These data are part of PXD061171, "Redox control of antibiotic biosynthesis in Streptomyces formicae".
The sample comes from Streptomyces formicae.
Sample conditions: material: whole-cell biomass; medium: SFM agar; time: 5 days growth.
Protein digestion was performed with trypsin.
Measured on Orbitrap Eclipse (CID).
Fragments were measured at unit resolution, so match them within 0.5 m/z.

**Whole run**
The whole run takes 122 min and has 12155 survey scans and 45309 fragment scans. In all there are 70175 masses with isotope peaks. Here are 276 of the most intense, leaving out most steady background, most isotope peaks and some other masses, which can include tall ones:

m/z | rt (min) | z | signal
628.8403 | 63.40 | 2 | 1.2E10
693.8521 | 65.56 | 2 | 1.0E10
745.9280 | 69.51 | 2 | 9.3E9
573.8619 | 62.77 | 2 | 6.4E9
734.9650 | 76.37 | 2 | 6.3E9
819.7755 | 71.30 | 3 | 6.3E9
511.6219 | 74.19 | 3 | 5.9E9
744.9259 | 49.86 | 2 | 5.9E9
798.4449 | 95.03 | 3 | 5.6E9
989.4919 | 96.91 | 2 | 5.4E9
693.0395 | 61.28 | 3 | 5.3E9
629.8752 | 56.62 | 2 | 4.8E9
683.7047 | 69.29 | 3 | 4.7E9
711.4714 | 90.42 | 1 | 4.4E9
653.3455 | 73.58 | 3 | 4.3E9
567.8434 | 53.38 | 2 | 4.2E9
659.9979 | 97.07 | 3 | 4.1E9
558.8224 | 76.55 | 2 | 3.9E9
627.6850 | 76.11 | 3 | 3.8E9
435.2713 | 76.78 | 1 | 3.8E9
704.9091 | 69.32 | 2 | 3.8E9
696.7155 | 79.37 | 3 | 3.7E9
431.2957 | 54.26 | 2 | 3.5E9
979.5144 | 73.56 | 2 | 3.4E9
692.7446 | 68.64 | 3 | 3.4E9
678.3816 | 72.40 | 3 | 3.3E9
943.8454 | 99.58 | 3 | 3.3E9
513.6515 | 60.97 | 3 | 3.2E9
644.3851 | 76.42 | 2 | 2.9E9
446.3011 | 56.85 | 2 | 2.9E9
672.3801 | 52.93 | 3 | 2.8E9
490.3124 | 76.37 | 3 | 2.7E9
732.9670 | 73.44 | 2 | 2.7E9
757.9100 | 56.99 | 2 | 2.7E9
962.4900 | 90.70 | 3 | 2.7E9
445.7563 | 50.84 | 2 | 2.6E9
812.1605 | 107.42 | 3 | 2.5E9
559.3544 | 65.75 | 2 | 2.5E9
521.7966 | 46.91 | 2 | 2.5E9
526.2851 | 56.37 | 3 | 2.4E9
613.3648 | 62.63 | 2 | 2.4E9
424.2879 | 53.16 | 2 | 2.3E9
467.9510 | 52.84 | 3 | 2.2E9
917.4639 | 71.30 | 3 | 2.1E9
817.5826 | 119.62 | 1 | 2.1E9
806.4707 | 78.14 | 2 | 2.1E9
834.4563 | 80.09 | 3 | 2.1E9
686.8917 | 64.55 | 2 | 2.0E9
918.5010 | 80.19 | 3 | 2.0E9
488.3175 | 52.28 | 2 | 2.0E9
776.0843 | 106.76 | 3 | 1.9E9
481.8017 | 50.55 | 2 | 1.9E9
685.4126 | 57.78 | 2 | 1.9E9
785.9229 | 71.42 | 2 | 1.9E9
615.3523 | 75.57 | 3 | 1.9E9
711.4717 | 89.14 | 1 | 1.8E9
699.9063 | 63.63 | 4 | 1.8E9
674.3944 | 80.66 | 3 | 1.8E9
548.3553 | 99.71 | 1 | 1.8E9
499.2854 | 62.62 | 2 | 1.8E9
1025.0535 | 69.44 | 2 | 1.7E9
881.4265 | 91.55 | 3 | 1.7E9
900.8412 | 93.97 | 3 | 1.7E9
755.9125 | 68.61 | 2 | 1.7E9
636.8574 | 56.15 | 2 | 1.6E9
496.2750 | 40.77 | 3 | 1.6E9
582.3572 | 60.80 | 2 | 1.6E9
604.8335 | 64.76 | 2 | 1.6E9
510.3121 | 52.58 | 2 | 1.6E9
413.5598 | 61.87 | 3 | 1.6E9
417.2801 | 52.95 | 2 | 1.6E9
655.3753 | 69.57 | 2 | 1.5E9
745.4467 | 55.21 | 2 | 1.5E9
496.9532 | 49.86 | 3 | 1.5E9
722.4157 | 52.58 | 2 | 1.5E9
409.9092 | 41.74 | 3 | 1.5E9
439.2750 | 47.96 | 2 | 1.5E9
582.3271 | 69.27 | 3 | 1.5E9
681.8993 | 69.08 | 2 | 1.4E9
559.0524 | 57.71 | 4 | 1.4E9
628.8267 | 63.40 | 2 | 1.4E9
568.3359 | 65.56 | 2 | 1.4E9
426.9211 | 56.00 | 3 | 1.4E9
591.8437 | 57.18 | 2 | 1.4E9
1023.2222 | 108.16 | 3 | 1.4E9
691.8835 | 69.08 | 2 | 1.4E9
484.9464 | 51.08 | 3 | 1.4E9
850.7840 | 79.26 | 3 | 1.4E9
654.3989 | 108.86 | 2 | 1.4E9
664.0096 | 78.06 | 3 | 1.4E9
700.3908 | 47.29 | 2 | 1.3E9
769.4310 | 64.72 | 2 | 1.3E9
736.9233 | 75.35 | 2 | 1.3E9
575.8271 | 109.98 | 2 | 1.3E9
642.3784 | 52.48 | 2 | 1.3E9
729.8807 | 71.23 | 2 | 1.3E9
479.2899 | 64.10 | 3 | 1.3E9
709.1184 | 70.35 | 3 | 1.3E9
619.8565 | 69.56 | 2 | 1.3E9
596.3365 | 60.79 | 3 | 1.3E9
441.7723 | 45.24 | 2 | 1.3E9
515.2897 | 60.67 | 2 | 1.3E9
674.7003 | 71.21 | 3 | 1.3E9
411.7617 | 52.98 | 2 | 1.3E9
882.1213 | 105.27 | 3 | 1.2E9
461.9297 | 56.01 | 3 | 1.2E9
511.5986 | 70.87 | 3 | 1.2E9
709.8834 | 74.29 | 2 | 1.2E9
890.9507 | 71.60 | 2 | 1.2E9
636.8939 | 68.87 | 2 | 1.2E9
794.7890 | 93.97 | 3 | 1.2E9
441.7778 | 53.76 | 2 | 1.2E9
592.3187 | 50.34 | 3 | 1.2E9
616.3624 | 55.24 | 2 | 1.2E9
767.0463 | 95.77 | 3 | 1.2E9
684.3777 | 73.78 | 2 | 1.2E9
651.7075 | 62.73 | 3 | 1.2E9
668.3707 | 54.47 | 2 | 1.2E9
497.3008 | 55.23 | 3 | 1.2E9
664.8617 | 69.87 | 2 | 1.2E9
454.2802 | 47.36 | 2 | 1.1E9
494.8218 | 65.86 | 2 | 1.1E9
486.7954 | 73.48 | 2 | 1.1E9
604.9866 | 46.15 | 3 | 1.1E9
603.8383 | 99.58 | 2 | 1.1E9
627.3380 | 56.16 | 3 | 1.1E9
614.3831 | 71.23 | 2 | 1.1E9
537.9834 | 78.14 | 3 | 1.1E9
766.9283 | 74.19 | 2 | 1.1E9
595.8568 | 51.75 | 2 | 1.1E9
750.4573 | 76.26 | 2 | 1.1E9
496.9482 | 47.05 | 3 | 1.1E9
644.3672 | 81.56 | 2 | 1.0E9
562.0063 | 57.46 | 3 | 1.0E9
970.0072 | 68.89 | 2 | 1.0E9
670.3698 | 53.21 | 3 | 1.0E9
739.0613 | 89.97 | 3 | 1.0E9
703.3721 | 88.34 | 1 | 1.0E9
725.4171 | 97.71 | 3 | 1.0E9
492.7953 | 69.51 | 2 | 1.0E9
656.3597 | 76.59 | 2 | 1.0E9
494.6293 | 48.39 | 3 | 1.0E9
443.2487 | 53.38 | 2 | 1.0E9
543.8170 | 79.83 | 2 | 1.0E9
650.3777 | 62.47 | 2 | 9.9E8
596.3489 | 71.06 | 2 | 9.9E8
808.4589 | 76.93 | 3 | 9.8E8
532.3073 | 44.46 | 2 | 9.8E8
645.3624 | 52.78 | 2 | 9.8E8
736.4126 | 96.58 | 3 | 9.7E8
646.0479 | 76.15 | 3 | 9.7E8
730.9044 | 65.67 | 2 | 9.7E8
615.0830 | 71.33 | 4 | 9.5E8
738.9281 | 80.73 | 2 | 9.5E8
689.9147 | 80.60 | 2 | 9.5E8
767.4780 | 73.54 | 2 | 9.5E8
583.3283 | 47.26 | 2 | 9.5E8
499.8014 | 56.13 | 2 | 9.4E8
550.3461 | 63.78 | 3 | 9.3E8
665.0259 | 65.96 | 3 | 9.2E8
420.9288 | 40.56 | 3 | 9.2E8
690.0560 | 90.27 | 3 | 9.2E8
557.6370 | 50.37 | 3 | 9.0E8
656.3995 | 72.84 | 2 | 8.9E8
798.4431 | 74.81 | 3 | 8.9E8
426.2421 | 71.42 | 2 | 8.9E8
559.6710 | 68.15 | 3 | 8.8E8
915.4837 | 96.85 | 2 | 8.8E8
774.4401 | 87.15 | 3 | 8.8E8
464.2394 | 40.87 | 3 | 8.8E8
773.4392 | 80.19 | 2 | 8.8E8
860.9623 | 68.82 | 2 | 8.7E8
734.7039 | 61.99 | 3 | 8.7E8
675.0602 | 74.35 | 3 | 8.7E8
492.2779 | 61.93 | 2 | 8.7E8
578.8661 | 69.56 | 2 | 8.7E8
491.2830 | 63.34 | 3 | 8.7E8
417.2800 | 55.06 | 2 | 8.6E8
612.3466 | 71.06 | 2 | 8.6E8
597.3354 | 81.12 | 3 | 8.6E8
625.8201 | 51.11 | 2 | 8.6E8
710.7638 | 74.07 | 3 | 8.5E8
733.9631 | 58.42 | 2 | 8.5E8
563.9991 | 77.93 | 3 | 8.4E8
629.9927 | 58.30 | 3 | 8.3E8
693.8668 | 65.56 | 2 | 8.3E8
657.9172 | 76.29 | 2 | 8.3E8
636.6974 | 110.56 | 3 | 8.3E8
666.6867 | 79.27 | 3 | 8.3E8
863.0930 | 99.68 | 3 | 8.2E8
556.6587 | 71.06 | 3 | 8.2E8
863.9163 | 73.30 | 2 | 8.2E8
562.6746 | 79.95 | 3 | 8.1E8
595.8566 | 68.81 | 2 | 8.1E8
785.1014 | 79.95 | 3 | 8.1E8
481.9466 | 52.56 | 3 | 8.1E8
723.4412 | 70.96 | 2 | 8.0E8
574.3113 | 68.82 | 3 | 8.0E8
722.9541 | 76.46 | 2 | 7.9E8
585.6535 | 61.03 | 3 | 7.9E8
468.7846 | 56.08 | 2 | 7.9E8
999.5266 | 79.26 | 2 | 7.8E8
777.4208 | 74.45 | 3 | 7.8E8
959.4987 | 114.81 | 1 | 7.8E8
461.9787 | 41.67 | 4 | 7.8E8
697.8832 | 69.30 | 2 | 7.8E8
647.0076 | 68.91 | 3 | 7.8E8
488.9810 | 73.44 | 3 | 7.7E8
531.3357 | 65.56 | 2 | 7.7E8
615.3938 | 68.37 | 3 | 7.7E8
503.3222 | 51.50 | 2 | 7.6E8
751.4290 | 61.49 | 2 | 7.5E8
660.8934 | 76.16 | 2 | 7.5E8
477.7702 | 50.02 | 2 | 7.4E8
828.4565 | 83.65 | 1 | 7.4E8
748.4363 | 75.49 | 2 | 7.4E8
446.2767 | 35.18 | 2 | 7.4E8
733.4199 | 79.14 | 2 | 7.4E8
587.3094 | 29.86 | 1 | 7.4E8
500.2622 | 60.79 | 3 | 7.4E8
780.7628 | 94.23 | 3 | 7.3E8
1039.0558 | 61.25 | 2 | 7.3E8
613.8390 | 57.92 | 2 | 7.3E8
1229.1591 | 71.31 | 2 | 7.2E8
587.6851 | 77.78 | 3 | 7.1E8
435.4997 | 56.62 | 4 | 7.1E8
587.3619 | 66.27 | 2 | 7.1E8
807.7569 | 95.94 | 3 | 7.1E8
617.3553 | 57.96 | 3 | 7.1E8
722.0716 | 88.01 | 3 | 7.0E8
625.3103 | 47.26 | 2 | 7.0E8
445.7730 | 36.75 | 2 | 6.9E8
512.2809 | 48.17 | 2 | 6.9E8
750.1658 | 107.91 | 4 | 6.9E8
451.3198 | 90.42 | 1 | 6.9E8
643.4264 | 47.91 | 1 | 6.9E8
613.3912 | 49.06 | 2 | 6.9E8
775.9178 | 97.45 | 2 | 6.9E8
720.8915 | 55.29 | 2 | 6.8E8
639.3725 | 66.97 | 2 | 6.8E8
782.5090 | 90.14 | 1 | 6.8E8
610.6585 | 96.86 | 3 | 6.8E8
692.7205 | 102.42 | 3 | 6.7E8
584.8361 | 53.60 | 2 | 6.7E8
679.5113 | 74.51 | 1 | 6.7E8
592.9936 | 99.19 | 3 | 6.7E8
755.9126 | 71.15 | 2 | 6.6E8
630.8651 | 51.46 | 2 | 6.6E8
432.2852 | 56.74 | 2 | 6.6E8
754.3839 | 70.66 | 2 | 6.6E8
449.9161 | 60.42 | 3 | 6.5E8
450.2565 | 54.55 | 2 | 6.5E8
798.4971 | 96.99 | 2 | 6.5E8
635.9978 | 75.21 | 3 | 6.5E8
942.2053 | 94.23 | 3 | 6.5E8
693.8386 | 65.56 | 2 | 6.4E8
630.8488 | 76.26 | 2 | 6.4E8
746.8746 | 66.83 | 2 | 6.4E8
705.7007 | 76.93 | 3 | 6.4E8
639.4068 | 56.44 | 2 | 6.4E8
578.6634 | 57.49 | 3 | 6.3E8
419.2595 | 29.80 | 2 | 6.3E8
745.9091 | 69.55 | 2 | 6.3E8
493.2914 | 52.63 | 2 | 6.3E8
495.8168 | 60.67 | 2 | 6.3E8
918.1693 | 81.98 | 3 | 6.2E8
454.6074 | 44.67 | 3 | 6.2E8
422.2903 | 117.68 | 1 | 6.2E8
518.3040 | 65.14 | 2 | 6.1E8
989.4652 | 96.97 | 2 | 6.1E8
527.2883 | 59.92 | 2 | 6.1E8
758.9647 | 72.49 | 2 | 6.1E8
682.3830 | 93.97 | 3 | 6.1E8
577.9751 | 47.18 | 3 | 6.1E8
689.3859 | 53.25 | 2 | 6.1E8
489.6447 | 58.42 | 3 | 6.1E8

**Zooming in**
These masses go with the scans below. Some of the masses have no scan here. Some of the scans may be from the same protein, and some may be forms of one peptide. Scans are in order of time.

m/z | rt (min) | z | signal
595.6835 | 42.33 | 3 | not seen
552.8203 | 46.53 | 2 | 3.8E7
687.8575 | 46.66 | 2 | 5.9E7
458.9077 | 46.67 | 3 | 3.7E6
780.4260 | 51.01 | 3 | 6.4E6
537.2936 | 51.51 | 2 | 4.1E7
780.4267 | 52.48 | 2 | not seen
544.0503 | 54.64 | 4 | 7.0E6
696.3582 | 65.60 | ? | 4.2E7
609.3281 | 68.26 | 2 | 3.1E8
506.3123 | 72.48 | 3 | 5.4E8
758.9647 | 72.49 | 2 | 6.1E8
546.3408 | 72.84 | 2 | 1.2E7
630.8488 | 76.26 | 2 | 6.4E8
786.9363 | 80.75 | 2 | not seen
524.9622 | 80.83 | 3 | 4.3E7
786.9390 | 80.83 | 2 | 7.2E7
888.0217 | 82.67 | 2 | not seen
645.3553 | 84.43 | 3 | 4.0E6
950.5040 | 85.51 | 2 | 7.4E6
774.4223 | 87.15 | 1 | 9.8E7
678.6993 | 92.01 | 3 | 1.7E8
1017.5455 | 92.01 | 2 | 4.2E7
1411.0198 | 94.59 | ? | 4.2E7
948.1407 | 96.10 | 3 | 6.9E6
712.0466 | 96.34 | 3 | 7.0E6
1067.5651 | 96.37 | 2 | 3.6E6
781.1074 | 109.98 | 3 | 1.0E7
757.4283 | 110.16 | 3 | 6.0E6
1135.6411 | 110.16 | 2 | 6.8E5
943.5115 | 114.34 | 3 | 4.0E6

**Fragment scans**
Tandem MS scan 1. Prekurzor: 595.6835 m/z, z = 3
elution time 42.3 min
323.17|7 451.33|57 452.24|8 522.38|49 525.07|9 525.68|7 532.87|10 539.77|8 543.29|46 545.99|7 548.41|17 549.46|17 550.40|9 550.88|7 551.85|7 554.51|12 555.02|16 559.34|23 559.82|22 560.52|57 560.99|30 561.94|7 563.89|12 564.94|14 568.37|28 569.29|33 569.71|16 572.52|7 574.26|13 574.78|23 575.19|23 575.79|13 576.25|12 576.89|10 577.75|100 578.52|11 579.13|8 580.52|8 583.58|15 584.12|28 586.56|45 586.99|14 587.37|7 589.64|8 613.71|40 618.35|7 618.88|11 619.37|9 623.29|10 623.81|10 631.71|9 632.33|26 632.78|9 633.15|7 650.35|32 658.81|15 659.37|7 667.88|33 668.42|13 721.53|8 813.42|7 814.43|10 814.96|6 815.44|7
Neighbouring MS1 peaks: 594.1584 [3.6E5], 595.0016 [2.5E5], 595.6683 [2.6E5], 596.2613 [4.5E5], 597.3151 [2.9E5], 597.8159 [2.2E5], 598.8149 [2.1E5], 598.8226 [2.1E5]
Ions assigned: y1 451.33, y2 522.38, y3 650.35, y4 721.53, b9++ 532.87, b10++ 568.37, b12++ 667.88, a3 560.52, b11++ or y3-H2O 632.33, y1 13C 452.24
Possible sequences:
1. (+304.21)-AIVSGSSGTAQAK(+304.21), probability 80%
2. something unlisted, probability 20%
Protein: Succinate--CoA ligase [ADP-forming] subunit alpha (sucD, A0A291QEC2), if the peptide is right

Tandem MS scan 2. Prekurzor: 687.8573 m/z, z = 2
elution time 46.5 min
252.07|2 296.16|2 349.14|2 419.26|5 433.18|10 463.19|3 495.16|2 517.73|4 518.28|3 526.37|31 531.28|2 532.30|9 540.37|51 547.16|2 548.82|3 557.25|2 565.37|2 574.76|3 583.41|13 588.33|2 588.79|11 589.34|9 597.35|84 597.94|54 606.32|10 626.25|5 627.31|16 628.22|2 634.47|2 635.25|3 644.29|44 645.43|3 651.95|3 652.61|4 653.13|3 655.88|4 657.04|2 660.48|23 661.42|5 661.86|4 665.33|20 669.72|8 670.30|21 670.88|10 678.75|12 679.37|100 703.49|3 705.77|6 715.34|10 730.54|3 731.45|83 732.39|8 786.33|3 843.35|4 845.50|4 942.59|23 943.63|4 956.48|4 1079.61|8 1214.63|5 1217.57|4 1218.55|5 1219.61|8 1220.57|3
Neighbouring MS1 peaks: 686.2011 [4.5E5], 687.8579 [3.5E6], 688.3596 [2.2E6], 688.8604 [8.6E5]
Ions assigned: y2 296.16, y3 433.18, y4 547.16, y5 644.29, y6 715.34, y7 786.33, y8 843.35, y9 956.48, b1 419.26, b2 532.30, b3 589.34, b4 660.48, b5 731.45, b7 942.59, b8 1079.61, b8++ 540.37, b9++ 597.35, y5-H2O 626.25, y5-NH3 627.31, a5 703.49, p-H2O++ 678.75, y5-NH3 13C 628.22, y5 13C 645.43, b4 13C 661.42, b5 13C 732.39, b7 13C 943.63
Possible sequences:
1. (+304.21)-NIGAAPNHNY, probability 99%
Protein: Dolichol-phosphate mannosyltransferase in lipid-linked oligosaccharide synthesis cluster (KY5_0150c, A0A291Q0Y8)

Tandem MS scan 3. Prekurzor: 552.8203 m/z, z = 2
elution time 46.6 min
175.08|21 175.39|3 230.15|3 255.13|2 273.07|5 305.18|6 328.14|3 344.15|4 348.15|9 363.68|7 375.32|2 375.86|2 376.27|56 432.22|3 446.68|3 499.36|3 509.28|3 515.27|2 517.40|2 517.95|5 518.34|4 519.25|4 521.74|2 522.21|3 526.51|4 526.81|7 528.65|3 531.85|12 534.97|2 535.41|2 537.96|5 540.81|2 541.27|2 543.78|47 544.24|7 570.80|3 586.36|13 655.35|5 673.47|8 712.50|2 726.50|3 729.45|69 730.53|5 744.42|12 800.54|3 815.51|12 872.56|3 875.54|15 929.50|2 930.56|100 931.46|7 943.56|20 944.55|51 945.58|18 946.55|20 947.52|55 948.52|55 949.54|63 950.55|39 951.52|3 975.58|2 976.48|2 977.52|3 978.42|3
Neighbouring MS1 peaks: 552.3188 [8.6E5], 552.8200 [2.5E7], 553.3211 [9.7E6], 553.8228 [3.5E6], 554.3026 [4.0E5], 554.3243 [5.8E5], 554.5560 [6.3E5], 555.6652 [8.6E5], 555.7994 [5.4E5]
Ions assigned: y1 175.08, y4 432.22, y7 729.45, b1 376.27, b3 586.36, b4 673.47, b5 744.42, b6 815.51, b7 930.56, y2-NH3 273.07, y3-NH3 344.15, b4-H2O 655.35, b5-H2O 726.50, a1 348.15, p-H2O++ 543.78, y7 13C 730.53, b7 13C 931.46
Possible sequences:
1. (+304.21)-APLSAADR, probability 99%
Protein: Dolichol-phosphate mannosyltransferase in lipid-linked oligosaccharide synthesis cluster (KY5_0150c, A0A291Q0Y8)

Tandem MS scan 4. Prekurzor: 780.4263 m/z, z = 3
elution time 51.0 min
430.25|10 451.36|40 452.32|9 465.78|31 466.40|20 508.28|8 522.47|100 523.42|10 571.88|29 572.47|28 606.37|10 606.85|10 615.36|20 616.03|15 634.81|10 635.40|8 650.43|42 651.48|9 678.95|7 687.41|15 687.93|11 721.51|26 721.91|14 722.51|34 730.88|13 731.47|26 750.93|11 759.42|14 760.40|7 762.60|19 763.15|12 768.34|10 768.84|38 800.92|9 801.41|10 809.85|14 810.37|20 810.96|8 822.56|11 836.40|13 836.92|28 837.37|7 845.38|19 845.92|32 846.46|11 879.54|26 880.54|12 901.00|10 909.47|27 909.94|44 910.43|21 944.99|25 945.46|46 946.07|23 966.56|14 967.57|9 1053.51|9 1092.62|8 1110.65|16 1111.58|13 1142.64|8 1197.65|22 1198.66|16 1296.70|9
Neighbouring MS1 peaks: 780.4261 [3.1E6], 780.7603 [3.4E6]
Ions assigned: y1 451.36, y2 522.47, y3 650.43, y4 721.51, y5 822.56, y6 879.54, y7 966.56, y8 1053.51, y9 1110.65, y10 1197.65, y11 1296.70, b4 731.47, b6++ 430.25, b7++ 465.78, b9 1142.64, b9++ 571.88, b10++ 615.36, b12++ 687.41, b13++ 730.88, b14++ 759.42, b15++ 809.85, b16++ 845.92, b17++ 909.94, b18++ 945.46, y9-H2O 1092.62, b10-H2O++ 606.37, b13-H2O++ 721.91, b15-H2O++ 800.92, y1 13C 452.32, y2 13C 523.42, y3 13C 651.48, y6 13C 880.54, y9 13C 1111.58, y10 13C 1198.66
Possible sequences:
1. (+304.21)-TMGHAGAIVSGSSGTAQAK(+304.21), probability 99%
Protein: Succinate--CoA ligase [ADP-forming] subunit alpha (sucD, A0A291QEC2)

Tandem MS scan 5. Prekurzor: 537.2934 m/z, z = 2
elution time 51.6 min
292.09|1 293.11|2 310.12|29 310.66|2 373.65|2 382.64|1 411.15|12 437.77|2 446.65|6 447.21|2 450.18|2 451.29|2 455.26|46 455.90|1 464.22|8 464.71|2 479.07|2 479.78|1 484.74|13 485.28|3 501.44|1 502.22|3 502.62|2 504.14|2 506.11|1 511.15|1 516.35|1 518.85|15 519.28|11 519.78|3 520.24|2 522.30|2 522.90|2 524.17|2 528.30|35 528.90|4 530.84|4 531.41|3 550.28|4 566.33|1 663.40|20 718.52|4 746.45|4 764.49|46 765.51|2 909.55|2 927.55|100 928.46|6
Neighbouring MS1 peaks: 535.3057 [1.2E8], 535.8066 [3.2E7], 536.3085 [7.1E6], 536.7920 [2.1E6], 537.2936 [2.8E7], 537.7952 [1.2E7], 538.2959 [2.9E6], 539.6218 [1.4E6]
Ions assigned: y2 310.12, y3 411.15, b3 550.28, b4 663.40, b5 764.49, b6 927.55, b5-H2O 746.45, b6-H2O 909.55, p-H2O++ 528.30, b5 13C 765.51, b6 13C 928.46
Possible sequences:
1. (+304.21)-SGTLTYQ, probability 95%
Protein: Succinate--CoA ligase [ADP-forming] subunit alpha (sucD, A0A291QEC2)

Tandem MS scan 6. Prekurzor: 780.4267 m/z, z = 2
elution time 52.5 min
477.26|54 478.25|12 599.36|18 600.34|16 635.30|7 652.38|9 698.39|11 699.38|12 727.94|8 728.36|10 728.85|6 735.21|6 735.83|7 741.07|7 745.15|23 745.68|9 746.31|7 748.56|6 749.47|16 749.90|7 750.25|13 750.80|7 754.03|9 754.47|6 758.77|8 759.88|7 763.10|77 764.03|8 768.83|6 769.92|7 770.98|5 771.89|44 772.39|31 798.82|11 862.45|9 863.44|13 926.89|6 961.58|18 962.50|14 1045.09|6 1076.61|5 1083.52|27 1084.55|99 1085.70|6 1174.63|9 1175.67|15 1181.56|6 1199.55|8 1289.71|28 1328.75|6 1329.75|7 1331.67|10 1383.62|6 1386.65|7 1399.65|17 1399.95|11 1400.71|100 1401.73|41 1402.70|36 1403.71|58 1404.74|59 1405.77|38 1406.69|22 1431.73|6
Ions assigned: y6 599.36, y7 698.39, y11 1083.52, b2 477.26, b4 635.30, b5 749.47, b6 862.45, b7 961.58, b10 1174.63, y12-NH3 1181.56, p-H2O++ 771.89, p-NH3++ 772.39, b2 13C 478.25
Possible sequences:
1. (+304.21)-GDGTNIVGGVNPR, probability 70%
2. something unlisted, probability 30%
Protein: Succinate--CoA ligase [ADP-forming] subunit alpha (sucD, A0A291QEC2), if the peptide is right

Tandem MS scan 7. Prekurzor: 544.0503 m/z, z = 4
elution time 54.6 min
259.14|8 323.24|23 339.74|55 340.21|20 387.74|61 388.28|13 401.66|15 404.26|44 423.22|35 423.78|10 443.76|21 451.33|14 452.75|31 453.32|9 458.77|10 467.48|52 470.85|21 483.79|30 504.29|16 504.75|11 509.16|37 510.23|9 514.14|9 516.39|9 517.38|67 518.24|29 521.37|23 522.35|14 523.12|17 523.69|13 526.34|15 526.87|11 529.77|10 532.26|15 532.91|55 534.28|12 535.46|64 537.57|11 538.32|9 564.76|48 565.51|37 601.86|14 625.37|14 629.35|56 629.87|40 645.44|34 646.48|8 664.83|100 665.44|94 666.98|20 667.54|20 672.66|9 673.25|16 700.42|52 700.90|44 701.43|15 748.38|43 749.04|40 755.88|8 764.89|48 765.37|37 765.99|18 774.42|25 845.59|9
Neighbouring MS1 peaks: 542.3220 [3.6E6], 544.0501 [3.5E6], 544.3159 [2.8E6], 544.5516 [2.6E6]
Ions assigned: y8++ 521.37, y9++ 564.76, y10++ 629.35, y11++ 664.83, y12++ 700.42, y12+++ 467.48, y13++ 764.89, b1 404.26, b2 517.38, b3 645.44, b4 774.42, b5 845.59, b11++ 748.38, b2 13C 518.24, b3 13C 646.48
Possible sequences:
1. (+304.21)-VLQEAAESHPELRPHR, probability 99%
Protein: Aminopeptidase N (KY5_2765, A0A291Q8I6)

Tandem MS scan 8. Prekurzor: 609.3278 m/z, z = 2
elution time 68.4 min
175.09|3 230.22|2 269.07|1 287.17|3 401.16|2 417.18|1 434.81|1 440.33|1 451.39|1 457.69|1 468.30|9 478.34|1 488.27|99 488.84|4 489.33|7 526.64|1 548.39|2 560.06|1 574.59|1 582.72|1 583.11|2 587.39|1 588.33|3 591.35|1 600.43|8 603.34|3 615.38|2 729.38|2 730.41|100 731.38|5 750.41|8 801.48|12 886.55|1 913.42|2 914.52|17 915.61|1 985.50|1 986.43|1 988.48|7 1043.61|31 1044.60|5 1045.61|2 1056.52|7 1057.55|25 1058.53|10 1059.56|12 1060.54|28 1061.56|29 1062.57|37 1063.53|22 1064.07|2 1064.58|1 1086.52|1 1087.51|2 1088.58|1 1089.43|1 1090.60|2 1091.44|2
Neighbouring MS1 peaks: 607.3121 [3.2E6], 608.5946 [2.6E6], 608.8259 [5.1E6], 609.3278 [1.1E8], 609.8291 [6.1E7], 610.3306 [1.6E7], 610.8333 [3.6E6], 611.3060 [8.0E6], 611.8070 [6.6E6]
Ions assigned: y1 175.09, y4 488.27, y5 603.34, y6 750.41, b1 468.30, b3 730.41, b4 801.48, b5 914.52, b6 1043.61, y2-NH3 287.17, p-H2O++ 600.43, b3 13C 731.38, b5 13C 915.61, b6 13C 1044.60
Possible sequences:
1. (+304.21)-YFDAIER, probability 99%
Protein: Aminopeptidase N (KY5_2765, A0A291Q8I6)

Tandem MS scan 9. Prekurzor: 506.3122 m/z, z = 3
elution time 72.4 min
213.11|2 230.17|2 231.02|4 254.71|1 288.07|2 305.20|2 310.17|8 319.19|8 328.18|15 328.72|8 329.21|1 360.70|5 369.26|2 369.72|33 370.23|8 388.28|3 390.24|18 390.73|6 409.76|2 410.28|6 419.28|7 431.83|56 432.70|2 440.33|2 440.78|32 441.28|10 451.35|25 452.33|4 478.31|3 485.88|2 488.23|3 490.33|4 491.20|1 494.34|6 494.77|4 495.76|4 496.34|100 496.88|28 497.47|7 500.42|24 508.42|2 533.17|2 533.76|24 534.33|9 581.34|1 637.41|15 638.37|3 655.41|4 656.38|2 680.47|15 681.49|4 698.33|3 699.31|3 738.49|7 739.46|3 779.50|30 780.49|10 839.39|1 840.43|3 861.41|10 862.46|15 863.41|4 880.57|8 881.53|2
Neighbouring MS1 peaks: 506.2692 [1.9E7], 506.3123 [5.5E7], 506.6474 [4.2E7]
Ions assigned: y1 451.35, y3 637.41, y3++ 319.19, y4 738.49, y4++ 369.72, y5++ 419.28, b3 680.47, b4 779.50, b5 880.57, b5++ 440.78, b7++ 533.76, y2-H2O 490.33, b5-H2O++ 431.83, b6-H2O++ 496.34, b4++ or a1 390.24, p-H2O+++ 500.42, y1 13C 452.33, y2-H2O 13C 491.20, y3 13C 638.37, b3 13C 681.49, y4 13C 739.46, b4 13C 780.49, b5 13C 881.53
Possible sequences:
1. (+304.21)-LYVVTEGK(+304.21), probability 99%
Protein: Crp/Fnr family transcriptional regulator (J4032_02180, A0ABY3WD41)

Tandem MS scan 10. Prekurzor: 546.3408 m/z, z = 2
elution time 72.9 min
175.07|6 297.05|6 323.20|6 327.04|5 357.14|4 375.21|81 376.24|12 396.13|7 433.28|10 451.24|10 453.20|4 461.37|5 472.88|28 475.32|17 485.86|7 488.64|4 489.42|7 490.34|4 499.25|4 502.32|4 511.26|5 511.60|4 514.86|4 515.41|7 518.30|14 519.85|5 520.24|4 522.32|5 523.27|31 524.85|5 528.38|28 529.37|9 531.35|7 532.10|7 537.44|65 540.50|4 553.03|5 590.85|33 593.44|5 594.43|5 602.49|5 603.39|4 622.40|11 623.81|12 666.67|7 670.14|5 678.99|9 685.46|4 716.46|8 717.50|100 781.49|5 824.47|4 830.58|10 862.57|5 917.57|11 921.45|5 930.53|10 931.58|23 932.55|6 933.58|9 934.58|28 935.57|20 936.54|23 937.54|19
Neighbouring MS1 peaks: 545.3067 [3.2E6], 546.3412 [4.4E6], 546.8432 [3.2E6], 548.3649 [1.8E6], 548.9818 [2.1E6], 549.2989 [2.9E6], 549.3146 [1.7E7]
Ions assigned: y1 175.07, y3 375.21, y6 716.46, b1 376.24, b2 489.42, b3 602.49, b4 717.50, b5 830.58, b6 917.57, y3-H2O 357.14, a2 461.37, p-H2O++ 537.44
Possible sequences:
1. (+304.21)-ALLDLSR, probability 99%
Protein: Crp/Fnr family transcriptional regulator (J4032_02180, A0ABY3WD41)

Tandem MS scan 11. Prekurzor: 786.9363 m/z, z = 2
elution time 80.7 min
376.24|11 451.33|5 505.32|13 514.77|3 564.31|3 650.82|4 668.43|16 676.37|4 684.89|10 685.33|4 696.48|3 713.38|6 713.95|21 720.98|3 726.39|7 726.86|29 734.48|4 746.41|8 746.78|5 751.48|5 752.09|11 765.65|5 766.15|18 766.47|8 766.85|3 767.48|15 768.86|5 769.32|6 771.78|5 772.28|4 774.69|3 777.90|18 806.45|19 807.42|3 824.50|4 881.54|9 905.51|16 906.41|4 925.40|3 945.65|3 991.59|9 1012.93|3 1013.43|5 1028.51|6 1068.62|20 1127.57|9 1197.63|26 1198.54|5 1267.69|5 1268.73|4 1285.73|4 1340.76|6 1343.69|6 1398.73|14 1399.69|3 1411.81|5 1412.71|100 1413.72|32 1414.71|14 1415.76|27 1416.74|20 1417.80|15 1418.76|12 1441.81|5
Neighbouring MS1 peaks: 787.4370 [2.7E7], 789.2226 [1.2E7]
Ions assigned: y9 905.51, y10 1068.62, y11 1197.63, b1 376.24, b2 505.32, b3 668.43, b4 767.48, b5 824.50, b6 881.54, b7 1028.51, b8 1127.57, b10 1285.73, b11 1398.73, b10-H2O 1267.69, y8 or b5-H2O 806.45, p-H2O++ 777.90, y9 13C 906.41, y11 13C 1198.54, b10-H2O 13C 1268.73, b11 13C 1399.69
Possible sequences:
1. (+304.21)-AEYVGGFVSAIR, probability 99%
Protein: Dolichol-phosphate mannosyltransferase in lipid-linked oligosaccharide synthesis cluster (KY5_0150c, A0A291Q0Y8)

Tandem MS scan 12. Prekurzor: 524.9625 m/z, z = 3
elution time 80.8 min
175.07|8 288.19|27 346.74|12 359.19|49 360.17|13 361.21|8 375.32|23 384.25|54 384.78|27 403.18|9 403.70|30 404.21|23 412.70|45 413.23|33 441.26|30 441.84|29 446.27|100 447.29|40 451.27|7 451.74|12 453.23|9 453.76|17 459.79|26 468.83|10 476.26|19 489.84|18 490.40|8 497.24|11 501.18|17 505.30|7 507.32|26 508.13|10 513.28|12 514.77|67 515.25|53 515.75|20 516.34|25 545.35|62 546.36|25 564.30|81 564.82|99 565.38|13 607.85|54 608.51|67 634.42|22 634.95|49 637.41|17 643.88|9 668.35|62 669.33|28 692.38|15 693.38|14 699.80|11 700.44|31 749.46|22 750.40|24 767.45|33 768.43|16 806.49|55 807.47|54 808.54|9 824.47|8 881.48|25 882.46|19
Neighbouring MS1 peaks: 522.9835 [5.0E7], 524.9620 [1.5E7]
The same neutral mass as scan 11, at another charge and at about the same time. The peaks in common include that scan's b2, b3, b4, b5 and b6.
Ions assigned: y1 175.07, y2 288.19, y3 359.19, y4 446.27, y5 545.35, y6 692.38, y6++ 346.74, y7++ 375.32, y8 806.49, y8++ 403.70, y9++ 453.76, b2 505.30, b3 668.35, b4 767.45, b5 824.47, b6 881.48, b6++ 441.26, b7++ 514.77, b8++ 564.30, b9++ 607.85, b11++ 699.80, b10-H2O++ 634.42, y7 or b4-H2O 749.46, y3 13C 360.17, y4 13C 447.29, y5 13C 546.36, b3 13C 669.33, b4 13C 768.43
Possible sequences:
1. (+304.21)-AEYVGGFVSAIR, probability 99%
Protein: Dolichol-phosphate mannosyltransferase in lipid-linked oligosaccharide synthesis cluster (KY5_0150c, A0A291Q0Y8)

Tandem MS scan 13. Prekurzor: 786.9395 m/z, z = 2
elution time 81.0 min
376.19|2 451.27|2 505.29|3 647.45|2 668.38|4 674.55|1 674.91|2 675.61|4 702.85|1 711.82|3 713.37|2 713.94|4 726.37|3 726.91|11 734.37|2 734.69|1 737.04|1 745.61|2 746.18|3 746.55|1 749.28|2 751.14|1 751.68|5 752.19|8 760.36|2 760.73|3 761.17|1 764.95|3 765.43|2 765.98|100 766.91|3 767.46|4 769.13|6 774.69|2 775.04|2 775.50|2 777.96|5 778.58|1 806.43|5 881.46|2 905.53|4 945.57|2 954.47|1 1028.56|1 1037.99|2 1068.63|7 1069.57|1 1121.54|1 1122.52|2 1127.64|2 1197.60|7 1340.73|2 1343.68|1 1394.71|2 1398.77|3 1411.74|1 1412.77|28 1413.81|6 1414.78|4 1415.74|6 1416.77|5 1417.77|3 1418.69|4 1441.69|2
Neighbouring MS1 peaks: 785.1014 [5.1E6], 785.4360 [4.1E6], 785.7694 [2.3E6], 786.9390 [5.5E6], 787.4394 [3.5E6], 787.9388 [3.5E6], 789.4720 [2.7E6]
Same neutral mass as scan 12, at another charge and at about the same time. Shared peaks include scan 12's b2, b3, b4 and b6.
Ions assigned: y9 905.53, y10 1068.63, y11 1197.60, b1 376.19, b2 505.29, b3 668.38, b4 767.46, b6 881.46, b7 1028.56, b8 1127.64, b11 1398.77, p-H2O++ 777.96, y10 13C 1069.57
Possible sequences:
1. (+304.21)-AEYVGGFVSAIR, probability 90%
Protein: Dolichol-phosphate mannosyltransferase in lipid-linked oligosaccharide synthesis cluster (KY5_0150c, A0A291Q0Y8)

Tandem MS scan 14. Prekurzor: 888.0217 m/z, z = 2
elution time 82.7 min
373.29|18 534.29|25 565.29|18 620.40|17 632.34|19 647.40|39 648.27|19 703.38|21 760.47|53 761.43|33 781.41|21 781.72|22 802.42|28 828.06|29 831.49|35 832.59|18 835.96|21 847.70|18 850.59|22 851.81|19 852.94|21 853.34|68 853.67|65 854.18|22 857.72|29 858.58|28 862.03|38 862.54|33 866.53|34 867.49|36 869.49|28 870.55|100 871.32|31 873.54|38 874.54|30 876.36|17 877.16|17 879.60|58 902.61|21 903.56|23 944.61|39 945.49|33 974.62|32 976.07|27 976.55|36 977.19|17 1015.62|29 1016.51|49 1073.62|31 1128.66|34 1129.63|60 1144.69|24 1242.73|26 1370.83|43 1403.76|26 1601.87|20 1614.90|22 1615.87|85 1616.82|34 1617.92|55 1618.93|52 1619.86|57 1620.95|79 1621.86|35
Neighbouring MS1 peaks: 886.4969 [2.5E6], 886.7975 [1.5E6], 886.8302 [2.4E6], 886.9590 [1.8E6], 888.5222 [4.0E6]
Ions assigned: y3 373.29, y6 632.34, y7 703.38, y8 802.42, y9 873.54, y10 944.61, y11 1015.62, y12 1128.66, y12++ 565.29, b2 534.29, b3 647.40, b4 760.47, b5 831.49, b6 902.61, b3 13C 648.27, b4 13C 761.43, b5 13C 832.59
Possible sequences:
1. (+304.21)-TQILAAAVAGSDVVR, probability 99%
Protein: Uncharacterized protein (KY5_7302c, A0A291QKG9)

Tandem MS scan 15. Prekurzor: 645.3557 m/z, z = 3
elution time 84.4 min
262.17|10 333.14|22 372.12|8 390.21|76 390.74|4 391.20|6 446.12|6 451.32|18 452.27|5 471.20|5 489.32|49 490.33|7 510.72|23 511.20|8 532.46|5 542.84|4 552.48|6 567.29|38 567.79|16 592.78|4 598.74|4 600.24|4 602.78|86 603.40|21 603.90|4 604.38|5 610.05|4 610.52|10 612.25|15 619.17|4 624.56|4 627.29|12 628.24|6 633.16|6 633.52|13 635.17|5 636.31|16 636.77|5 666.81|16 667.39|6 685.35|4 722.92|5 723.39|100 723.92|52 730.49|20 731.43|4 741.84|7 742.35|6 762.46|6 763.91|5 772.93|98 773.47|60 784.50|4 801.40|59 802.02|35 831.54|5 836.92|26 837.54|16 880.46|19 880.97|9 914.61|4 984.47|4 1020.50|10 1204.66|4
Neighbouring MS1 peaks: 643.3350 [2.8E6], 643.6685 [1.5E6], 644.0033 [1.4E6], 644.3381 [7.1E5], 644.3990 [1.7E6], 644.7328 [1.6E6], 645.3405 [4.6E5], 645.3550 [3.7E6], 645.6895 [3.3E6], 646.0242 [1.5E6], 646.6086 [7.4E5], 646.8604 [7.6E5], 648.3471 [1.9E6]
Ions assigned: y2 262.17, y3 333.14, y4 390.21, y5 489.32, y7 730.49, y9 914.61, b4 762.46, b6 1020.50, b6++ 510.72, b7++ 567.29, b8 1204.66, b8++ 602.78, b9++ 666.81, b10++ 723.39, b11++ 772.93, b13++ 836.92, b14++ 880.46, y4-H2O 372.12, y5-H2O 471.20, y8 or b12++ 801.40, y5 13C 490.33, y7 13C 731.43
Possible sequences:
1. (+304.21)-DLTQEELAQLVGASR, probability 99%
Protein: Crp/Fnr family transcriptional regulator (J4032_02180, A0ABY3WD41)

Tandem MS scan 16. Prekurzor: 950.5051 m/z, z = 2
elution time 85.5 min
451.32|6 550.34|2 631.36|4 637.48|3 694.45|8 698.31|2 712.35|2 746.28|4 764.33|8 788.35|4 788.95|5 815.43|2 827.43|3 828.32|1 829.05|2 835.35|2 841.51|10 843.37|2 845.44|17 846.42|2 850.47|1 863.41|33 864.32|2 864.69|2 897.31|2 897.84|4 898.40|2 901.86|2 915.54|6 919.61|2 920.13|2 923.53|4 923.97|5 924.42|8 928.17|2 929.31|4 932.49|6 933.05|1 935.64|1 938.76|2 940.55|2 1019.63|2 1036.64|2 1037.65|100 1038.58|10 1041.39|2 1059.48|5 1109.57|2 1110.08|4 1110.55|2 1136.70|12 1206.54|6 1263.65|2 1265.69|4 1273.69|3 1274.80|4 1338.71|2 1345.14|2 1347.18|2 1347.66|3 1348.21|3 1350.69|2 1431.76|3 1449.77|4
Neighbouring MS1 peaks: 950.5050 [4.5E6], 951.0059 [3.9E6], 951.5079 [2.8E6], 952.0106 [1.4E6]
Ions assigned: y1 451.32, y2 550.34, y3 637.48, y4 694.45, y5 841.51, y6 940.55, y7 1037.65, y8 1136.70, y9 1265.69, y13++ 843.37, b7 764.33, b8 863.41, b10 1059.48, b11 1206.54, b14 1449.77, y6-NH3 923.53, b7-H2O 746.28, b8-H2O 845.44, b14-H2O 1431.76, a8 835.35, a9 932.49, b8-H2O 13C 846.42, b8 13C 864.32, y7 13C 1038.58
Possible sequences:
1. VDFDGTEVPVFGSVK(+304.21), probability 99%
Protein: Succinate--CoA ligase [ADP-forming] subunit alpha (sucD, A0A291QEC2)

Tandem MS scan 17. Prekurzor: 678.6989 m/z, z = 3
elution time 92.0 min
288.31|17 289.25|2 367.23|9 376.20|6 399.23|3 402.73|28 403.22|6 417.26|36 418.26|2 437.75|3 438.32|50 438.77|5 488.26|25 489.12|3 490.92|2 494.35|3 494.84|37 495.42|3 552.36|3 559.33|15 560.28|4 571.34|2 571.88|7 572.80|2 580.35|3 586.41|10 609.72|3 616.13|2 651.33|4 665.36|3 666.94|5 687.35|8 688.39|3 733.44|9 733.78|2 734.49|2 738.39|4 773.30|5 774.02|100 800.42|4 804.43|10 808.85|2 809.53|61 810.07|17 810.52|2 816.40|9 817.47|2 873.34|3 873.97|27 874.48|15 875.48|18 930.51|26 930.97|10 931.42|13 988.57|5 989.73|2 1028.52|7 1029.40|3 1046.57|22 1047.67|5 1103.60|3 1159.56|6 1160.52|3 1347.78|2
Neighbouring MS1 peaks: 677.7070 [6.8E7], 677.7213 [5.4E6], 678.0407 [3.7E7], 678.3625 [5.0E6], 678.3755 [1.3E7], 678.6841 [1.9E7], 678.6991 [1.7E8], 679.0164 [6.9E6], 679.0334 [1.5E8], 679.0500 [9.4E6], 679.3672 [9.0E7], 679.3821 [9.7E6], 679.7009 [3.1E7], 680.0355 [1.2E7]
Ions assigned: y2 288.31, y3 417.26, y4 488.26, y5 559.33, y6 687.35, y7 816.40, y9 1046.57, y10 1159.56, y10++ 580.35, y12++ 651.33, b1 376.20, b3 586.41, b4 733.44, b4++ 367.23, b5 804.43, b5++ 402.73, b6 875.48, b6++ 438.32, b7 988.57, b7++ 494.84, b8 1103.60, b8++ 552.36, b9++ 609.72, b10 1347.78, b11++ 738.39, b12++ 774.02, b13++ 809.53, b14++ 873.97, b15++ 930.51, y3-H2O 399.23, b10-H2O++ 665.36, b13-H2O++ 800.42, y3 13C 418.26, y4 13C 489.12, y5 13C 560.28, y6 13C 688.39, y7 13C 817.47, b7 13C 989.73, y9 13C 1047.67, y10 13C 1160.52
Possible sequences:
1. (+304.21)-APLFAALDDEQAAELR, probability 99%
Protein: Crp/Fnr family transcriptional regulator (J4032_02180, A0ABY3WD41)

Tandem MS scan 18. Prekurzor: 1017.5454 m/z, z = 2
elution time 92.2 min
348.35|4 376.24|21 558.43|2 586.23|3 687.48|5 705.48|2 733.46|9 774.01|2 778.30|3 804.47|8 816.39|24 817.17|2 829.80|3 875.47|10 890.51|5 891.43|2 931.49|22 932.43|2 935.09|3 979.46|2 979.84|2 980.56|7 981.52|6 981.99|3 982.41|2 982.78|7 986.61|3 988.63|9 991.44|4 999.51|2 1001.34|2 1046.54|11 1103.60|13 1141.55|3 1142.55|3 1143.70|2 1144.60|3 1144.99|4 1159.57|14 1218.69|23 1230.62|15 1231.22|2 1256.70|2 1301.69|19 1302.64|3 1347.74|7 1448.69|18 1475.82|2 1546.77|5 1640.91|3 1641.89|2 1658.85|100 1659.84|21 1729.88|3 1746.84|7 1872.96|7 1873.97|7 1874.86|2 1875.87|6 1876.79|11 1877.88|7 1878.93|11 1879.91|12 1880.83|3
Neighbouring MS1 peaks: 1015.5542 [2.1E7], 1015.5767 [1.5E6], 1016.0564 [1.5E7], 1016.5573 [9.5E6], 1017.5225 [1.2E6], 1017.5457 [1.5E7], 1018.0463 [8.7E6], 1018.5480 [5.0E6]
The same neutral mass as scan 17, at another charge and at about the same time. Shared peaks include that scan's b6, b7, b8, b10, y6, y7, y9 and y10.
Ions assigned: y6 687.48, y7 816.39, y8 931.49, y9 1046.54, y10 1159.57, y11 1230.62, y12 1301.69, y13 1448.69, y15 1658.85, b1 376.24, b4 733.46, b5 804.47, b6 875.47, b7 988.63, b8 1103.60, b9 1218.69, b10 1347.74, b11 1475.82, b12 1546.77, b14 1746.84, y10-H2O 1141.55, y10-NH3 1142.55, y15-H2O 1640.91, b14-NH3 1729.88, a1 348.35, a3 558.43, a4 705.48, y8 13C 932.43, y10-NH3 13C 1143.70, y12 13C 1302.64, y15 13C 1659.84
Possible sequences:
1. (+304.21)-APLFAALDDEQAAELR, probability 99%
Protein: Crp/Fnr family transcriptional regulator (J4032_02180, A0ABY3WD41)

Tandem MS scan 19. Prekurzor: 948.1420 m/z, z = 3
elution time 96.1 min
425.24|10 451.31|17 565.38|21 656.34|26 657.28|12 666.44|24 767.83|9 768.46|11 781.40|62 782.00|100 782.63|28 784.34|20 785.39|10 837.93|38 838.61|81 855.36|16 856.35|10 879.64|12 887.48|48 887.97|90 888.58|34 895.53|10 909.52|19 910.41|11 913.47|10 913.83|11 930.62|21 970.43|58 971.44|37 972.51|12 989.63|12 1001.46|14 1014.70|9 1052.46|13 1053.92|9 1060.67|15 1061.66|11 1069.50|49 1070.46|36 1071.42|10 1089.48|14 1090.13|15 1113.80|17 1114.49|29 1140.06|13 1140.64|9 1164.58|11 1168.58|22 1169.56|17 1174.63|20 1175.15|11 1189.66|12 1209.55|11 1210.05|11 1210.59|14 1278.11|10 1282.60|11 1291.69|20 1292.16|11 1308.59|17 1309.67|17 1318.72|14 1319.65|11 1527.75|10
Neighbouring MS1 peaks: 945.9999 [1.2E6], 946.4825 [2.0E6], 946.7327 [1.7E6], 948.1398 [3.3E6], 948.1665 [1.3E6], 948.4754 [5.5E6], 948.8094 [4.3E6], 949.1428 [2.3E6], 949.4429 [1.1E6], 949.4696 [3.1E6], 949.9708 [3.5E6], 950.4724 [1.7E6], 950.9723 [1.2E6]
Ions assigned: y3 425.24, y5 656.34, y6 784.34, y7 855.36, y8 970.43, y9 1069.50, y10 1168.58, b6 989.63, b7 1060.67, b8 1189.66, b9 1318.72, b11++ 781.40, b12++ 837.93, b13++ 887.97, b19++ 1209.55, y9-NH3 1052.46, y5 13C 657.28, y6 13C 785.39, y7 13C 856.35, y8 13C 971.44, b7 13C 1061.66, y9 13C 1070.46, y10 13C 1169.56, b9 13C 1319.65
Possible sequences:
1. (+304.21)-ITLEDLAEENELVVDAQC(+57.02)AYSR, probability 99%
Protein: Aminopeptidase N (KY5_2765, A0A291Q8I6)

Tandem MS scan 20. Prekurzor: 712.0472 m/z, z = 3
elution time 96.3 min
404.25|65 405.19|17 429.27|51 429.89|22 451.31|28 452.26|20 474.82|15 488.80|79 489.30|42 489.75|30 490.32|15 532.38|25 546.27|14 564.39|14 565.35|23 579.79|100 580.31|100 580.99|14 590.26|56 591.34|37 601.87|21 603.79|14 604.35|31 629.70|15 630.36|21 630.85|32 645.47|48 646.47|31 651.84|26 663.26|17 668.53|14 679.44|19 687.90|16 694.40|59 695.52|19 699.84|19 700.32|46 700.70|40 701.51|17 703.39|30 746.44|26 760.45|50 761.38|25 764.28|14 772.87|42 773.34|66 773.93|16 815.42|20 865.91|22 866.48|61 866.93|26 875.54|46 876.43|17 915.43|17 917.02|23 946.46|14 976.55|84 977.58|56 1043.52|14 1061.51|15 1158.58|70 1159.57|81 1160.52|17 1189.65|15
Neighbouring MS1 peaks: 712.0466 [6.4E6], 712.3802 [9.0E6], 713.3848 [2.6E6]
Ions assigned: y3 404.25, y4 590.26, y5 703.39, y6 760.45, y7 946.46, y8 1061.51, y9 1158.58, y9++ 579.79, y10++ 630.36, b2 532.38, b3 645.47, b4 746.44, b5 875.54, b6 976.55, b9++ 687.90, b11++ 773.34, b12++ 865.91, y8-H2O 1043.52, y3 13C 405.19, y6 13C 761.38, b5 13C 876.43, b6 13C 977.58
Possible sequences:
1. (+304.21)-NLLTETPDWGLWTQR, probability 99%
Protein: Uncharacterized protein (KY5_7302c, A0A291QKG9)

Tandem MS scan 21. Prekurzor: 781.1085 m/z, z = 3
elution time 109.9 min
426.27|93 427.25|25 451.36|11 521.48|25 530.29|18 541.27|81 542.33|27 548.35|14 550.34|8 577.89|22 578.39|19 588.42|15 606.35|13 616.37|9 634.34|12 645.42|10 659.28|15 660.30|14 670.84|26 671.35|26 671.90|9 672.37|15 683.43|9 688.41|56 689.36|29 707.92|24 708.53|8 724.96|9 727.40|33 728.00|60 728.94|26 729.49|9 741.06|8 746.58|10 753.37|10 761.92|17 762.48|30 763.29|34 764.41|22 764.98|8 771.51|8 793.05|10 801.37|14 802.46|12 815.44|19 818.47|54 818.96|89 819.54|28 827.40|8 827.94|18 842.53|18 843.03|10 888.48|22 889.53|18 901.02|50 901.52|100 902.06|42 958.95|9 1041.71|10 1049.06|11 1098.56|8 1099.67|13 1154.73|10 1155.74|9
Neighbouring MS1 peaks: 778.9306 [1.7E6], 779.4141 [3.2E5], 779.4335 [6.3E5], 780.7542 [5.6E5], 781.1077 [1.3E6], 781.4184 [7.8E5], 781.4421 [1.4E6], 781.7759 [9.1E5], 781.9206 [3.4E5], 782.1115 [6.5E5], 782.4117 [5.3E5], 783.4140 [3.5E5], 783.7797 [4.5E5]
Ions assigned: y4 426.27, y5 541.27, y6 688.41, y7 801.37, y8 888.48, b3 588.42, b4 645.42, b8 1041.71, b9 1154.73, b10++ 606.35, b11++ 670.84, b12++ 727.40, b15++ 901.52, b14-H2O++ 818.47, y4 13C 427.25, y5 13C 542.33, y6 13C 689.36, b9 13C 1155.74
Possible sequences:
1. (+304.21)-AVLGPGELIGELSLFDPGPR, probability 99%
Protein: Crp/Fnr family transcriptional regulator (J4032_02180, A0ABY3WD41)

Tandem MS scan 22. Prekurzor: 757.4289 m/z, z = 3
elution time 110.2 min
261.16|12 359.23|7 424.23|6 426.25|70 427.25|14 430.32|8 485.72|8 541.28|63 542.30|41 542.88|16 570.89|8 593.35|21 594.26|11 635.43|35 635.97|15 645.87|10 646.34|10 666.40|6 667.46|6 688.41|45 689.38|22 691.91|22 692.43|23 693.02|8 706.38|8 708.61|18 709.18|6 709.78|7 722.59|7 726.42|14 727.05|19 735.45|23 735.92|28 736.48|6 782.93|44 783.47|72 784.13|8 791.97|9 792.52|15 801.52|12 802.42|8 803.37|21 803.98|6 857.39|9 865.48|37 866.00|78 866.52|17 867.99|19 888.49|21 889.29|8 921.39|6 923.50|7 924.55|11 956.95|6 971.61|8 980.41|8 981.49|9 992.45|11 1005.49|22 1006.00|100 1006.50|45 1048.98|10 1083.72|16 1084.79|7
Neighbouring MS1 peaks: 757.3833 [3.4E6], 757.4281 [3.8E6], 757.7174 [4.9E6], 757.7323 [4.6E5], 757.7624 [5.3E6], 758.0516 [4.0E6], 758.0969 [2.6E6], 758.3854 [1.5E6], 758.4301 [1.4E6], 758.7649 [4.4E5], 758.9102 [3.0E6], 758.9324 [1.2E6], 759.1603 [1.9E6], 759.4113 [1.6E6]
Relative to scan 21, this peptide measures about 71.04 Da lighter. The peaks in common include that scan's y4, y5, y6, y7 and y8. Shifted by that mass, divided by the ion's charge: scan 21's b9 to 1083.72 (b8 here), b10++ to 570.89 (b9++ here), b11++ to 635.43 (b10++ here), b12++ to 691.91 (b11++ here), b15++ to 866.00 (b14++ here).
Ions assigned: y4 426.25, y5 541.28, y6 688.41, y7 801.52, y8 888.49, b8 1083.72, b9++ 570.89, b10++ 635.43, b11++ 691.91, b12++ 735.92, b14++ 866.00, b15++ 923.50, b16++ 971.61, b12-H2O++ 726.42, b13-H2O++ 782.93, y4 13C 427.25, y6 13C 689.38, y7 13C 802.42, y8 13C 889.29, b8 13C 1084.79
Possible sequences:
1. (+304.21)-VLGPGELIGELSLFDPGPR, probability 90%
Protein: Crp/Fnr family transcriptional regulator (J4032_02180, A0ABY3WD41)

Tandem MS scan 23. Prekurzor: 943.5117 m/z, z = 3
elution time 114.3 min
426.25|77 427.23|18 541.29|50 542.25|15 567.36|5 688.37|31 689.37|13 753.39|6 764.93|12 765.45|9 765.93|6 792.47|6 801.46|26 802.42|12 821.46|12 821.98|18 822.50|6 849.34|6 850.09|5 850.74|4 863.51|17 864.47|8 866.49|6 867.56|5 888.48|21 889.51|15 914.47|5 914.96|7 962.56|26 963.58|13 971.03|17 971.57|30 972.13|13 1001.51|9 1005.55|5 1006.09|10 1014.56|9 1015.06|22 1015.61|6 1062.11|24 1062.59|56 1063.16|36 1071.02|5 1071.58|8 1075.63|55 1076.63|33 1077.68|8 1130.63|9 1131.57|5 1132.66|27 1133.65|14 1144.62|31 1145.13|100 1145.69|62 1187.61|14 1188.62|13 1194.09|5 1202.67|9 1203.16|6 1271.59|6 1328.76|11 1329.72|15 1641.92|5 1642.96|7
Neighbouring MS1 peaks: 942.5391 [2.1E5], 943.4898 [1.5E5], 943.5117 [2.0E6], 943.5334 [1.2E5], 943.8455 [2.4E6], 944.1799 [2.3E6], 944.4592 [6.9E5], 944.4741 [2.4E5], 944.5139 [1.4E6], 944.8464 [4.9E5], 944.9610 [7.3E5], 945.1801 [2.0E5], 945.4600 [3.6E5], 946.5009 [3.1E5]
Compared with scan 21, this peptide measures about 487.21 Da heavier. Recurring here: that scan's y4, y5, y6, y7 and y8. Shifted by that mass, divided by the ion's charge: that scan's b4 to 1132.66 (b8 here), b9 to 1641.92 (b13 here), b10++ to 850.09 (b14++ here), b11++ to 914.47 (b15++ here), b12++ to 971.03 (b16++ here).
Ions assigned: y4 426.25, y5 541.29, y6 688.37, y7 801.46, y8 888.48, y9 1001.51, y10 1130.63, y11 1187.61, b4 792.47, b5 863.51, b6 962.56, b8 1132.66, b12++ 764.93, b13 1641.92, b13++ 821.46, b14++ 850.09, b15++ 914.47, b16++ 971.03, b17++ 1014.56, b18++ 1071.58, b19++ 1145.13, b17-H2O++ 1005.55, b18-H2O++ 1062.59, b7 or y21++ 1075.63, y4 13C 427.23, y5 13C 542.25, y6 13C 689.37, y7 13C 802.42, b5 13C 864.47, y8 13C 889.51, b6 13C 963.58, y10 13C 1131.57, b8 13C 1133.65, y11 13C 1188.62
Possible sequences:
1. (+304.21)-ENMLAVLGPGELIGELSLFDPGPR, probability 99%
Protein: Crp/Fnr family transcriptional regulator (J4032_02180, A0ABY3WD41)

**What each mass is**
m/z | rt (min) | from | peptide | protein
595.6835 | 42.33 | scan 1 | (+304.21)-AIVSGSSGTAQAK(+304.21) (uncertain) | sucD, if the peptide is right
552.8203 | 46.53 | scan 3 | (+304.21)-APLSAADR | Dolichol-phosphate mannosyltransferase in lipid-linked oligosaccharide synthesis cluster (A0A291Q0Y8)
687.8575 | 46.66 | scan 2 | (+304.21)-NIGAAPNHNY | Dolichol-phosphate mannosyltransferase in lipid-linked oligosaccharide synthesis cluster (A0A291Q0Y8)
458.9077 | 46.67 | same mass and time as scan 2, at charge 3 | (+304.21)-NIGAAPNHNY | Dolichol-phosphate mannosyltransferase in lipid-linked oligosaccharide synthesis cluster (A0A291Q0Y8)
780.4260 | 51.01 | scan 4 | (+304.21)-TMGHAGAIVSGSSGTAQAK(+304.21) | sucD
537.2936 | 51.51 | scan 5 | (+304.21)-SGTLTYQ | sucD
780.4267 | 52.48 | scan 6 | (+304.21)-GDGTNIVGGVNPR (uncertain) | sucD, if the peptide is right
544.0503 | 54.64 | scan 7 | (+304.21)-VLQEAAESHPELRPHR | Aminopeptidase N (A0A291Q8I6)
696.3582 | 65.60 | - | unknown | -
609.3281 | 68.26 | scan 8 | (+304.21)-YFDAIER | Aminopeptidase N (A0A291Q8I6)
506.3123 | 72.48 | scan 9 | (+304.21)-LYVVTEGK(+304.21) | Crp/Fnr family transcriptional regulator (A0ABY3WD41)
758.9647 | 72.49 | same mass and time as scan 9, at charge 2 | (+304.21)-LYVVTEGK(+304.21) | Crp/Fnr family transcriptional regulator (A0ABY3WD41)
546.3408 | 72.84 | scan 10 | (+304.21)-ALLDLSR | Crp/Fnr family transcriptional regulator (A0ABY3WD41)
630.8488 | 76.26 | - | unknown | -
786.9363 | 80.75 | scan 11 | (+304.21)-AEYVGGFVSAIR | Dolichol-phosphate mannosyltransferase in lipid-linked oligosaccharide synthesis cluster (A0A291Q0Y8)
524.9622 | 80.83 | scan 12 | (+304.21)-AEYVGGFVSAIR | Dolichol-phosphate mannosyltransferase in lipid-linked oligosaccharide synthesis cluster (A0A291Q0Y8)
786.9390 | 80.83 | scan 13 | (+304.21)-AEYVGGFVSAIR | Dolichol-phosphate mannosyltransferase in lipid-linked oligosaccharide synthesis cluster (A0A291Q0Y8)
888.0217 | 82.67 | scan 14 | (+304.21)-TQILAAAVAGSDVVR | Uncharacterized protein (A0A291QKG9)
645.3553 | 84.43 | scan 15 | (+304.21)-DLTQEELAQLVGASR | Crp/Fnr family transcriptional regulator (A0ABY3WD41)
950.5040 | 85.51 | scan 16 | VDFDGTEVPVFGSVK(+304.21) | sucD
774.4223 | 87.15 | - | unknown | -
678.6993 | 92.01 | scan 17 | (+304.21)-APLFAALDDEQAAELR | Crp/Fnr family transcriptional regulator (A0ABY3WD41)
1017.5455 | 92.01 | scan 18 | (+304.21)-APLFAALDDEQAAELR | Crp/Fnr family transcriptional regulator (A0ABY3WD41)
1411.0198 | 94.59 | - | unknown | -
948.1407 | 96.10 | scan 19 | (+304.21)-ITLEDLAEENELVVDAQC(+57.02)AYSR | Aminopeptidase N (A0A291Q8I6)
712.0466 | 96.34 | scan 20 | (+304.21)-NLLTETPDWGLWTQR | Uncharacterized protein (A0A291QKG9)
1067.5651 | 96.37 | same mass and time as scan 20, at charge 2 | (+304.21)-NLLTETPDWGLWTQR | Uncharacterized protein (A0A291QKG9)
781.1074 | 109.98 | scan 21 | (+304.21)-AVLGPGELIGELSLFDPGPR | Crp/Fnr family transcriptional regulator (A0ABY3WD41)
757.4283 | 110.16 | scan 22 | (+304.21)-VLGPGELIGELSLFDPGPR | Crp/Fnr family transcriptional regulator (A0ABY3WD41)
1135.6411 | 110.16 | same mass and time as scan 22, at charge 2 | (+304.21)-VLGPGELIGELSLFDPGPR | Crp/Fnr family transcriptional regulator (A0ABY3WD41)
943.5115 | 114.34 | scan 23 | (+304.21)-ENMLAVLGPGELIGELSLFDPGPR | Crp/Fnr family transcriptional regulator (A0ABY3WD41)

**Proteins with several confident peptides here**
- Scans 2, 3, 11, 12 and 13: 3 peptides of Dolichol-phosphate mannosyltransferase in lipid-linked oligosaccharide synthesis cluster (KY5_0150c, A0A291Q0Y8). These scans cover residues 70-79, 245-256 and 258-265 of its 315 residues.
- Scans 4, 5 and 16: 3 peptides of Succinate--CoA ligase [ADP-forming] subunit alpha (sucD, A0A291QEC2). These scans cover residues 48-62, 160-166 and 248-266 of its 294 residues. Scans 1 and 6 may belong here too.
- Scans 7, 8 and 19: 3 peptides of Aminopeptidase N (KY5_2765, A0A291Q8I6). These scans cover residues 90-111, 477-492 and 781-787 of its 857 residues.
- Scans 9, 10, 15, 17, 18, 21, 22 and 23: 7 peptides of Crp/Fnr family transcriptional regulator (J4032_02180, A0ABY3WD41). These scans cover residues 8-23, 47-54, 66-89, 153-159 and 174-188 of its 224 residues.
- Scans 14 and 20: 2 peptides of Uncharacterized protein (KY5_7302c, A0A291QKG9). These scans cover residues 34-63 of its 328 residues.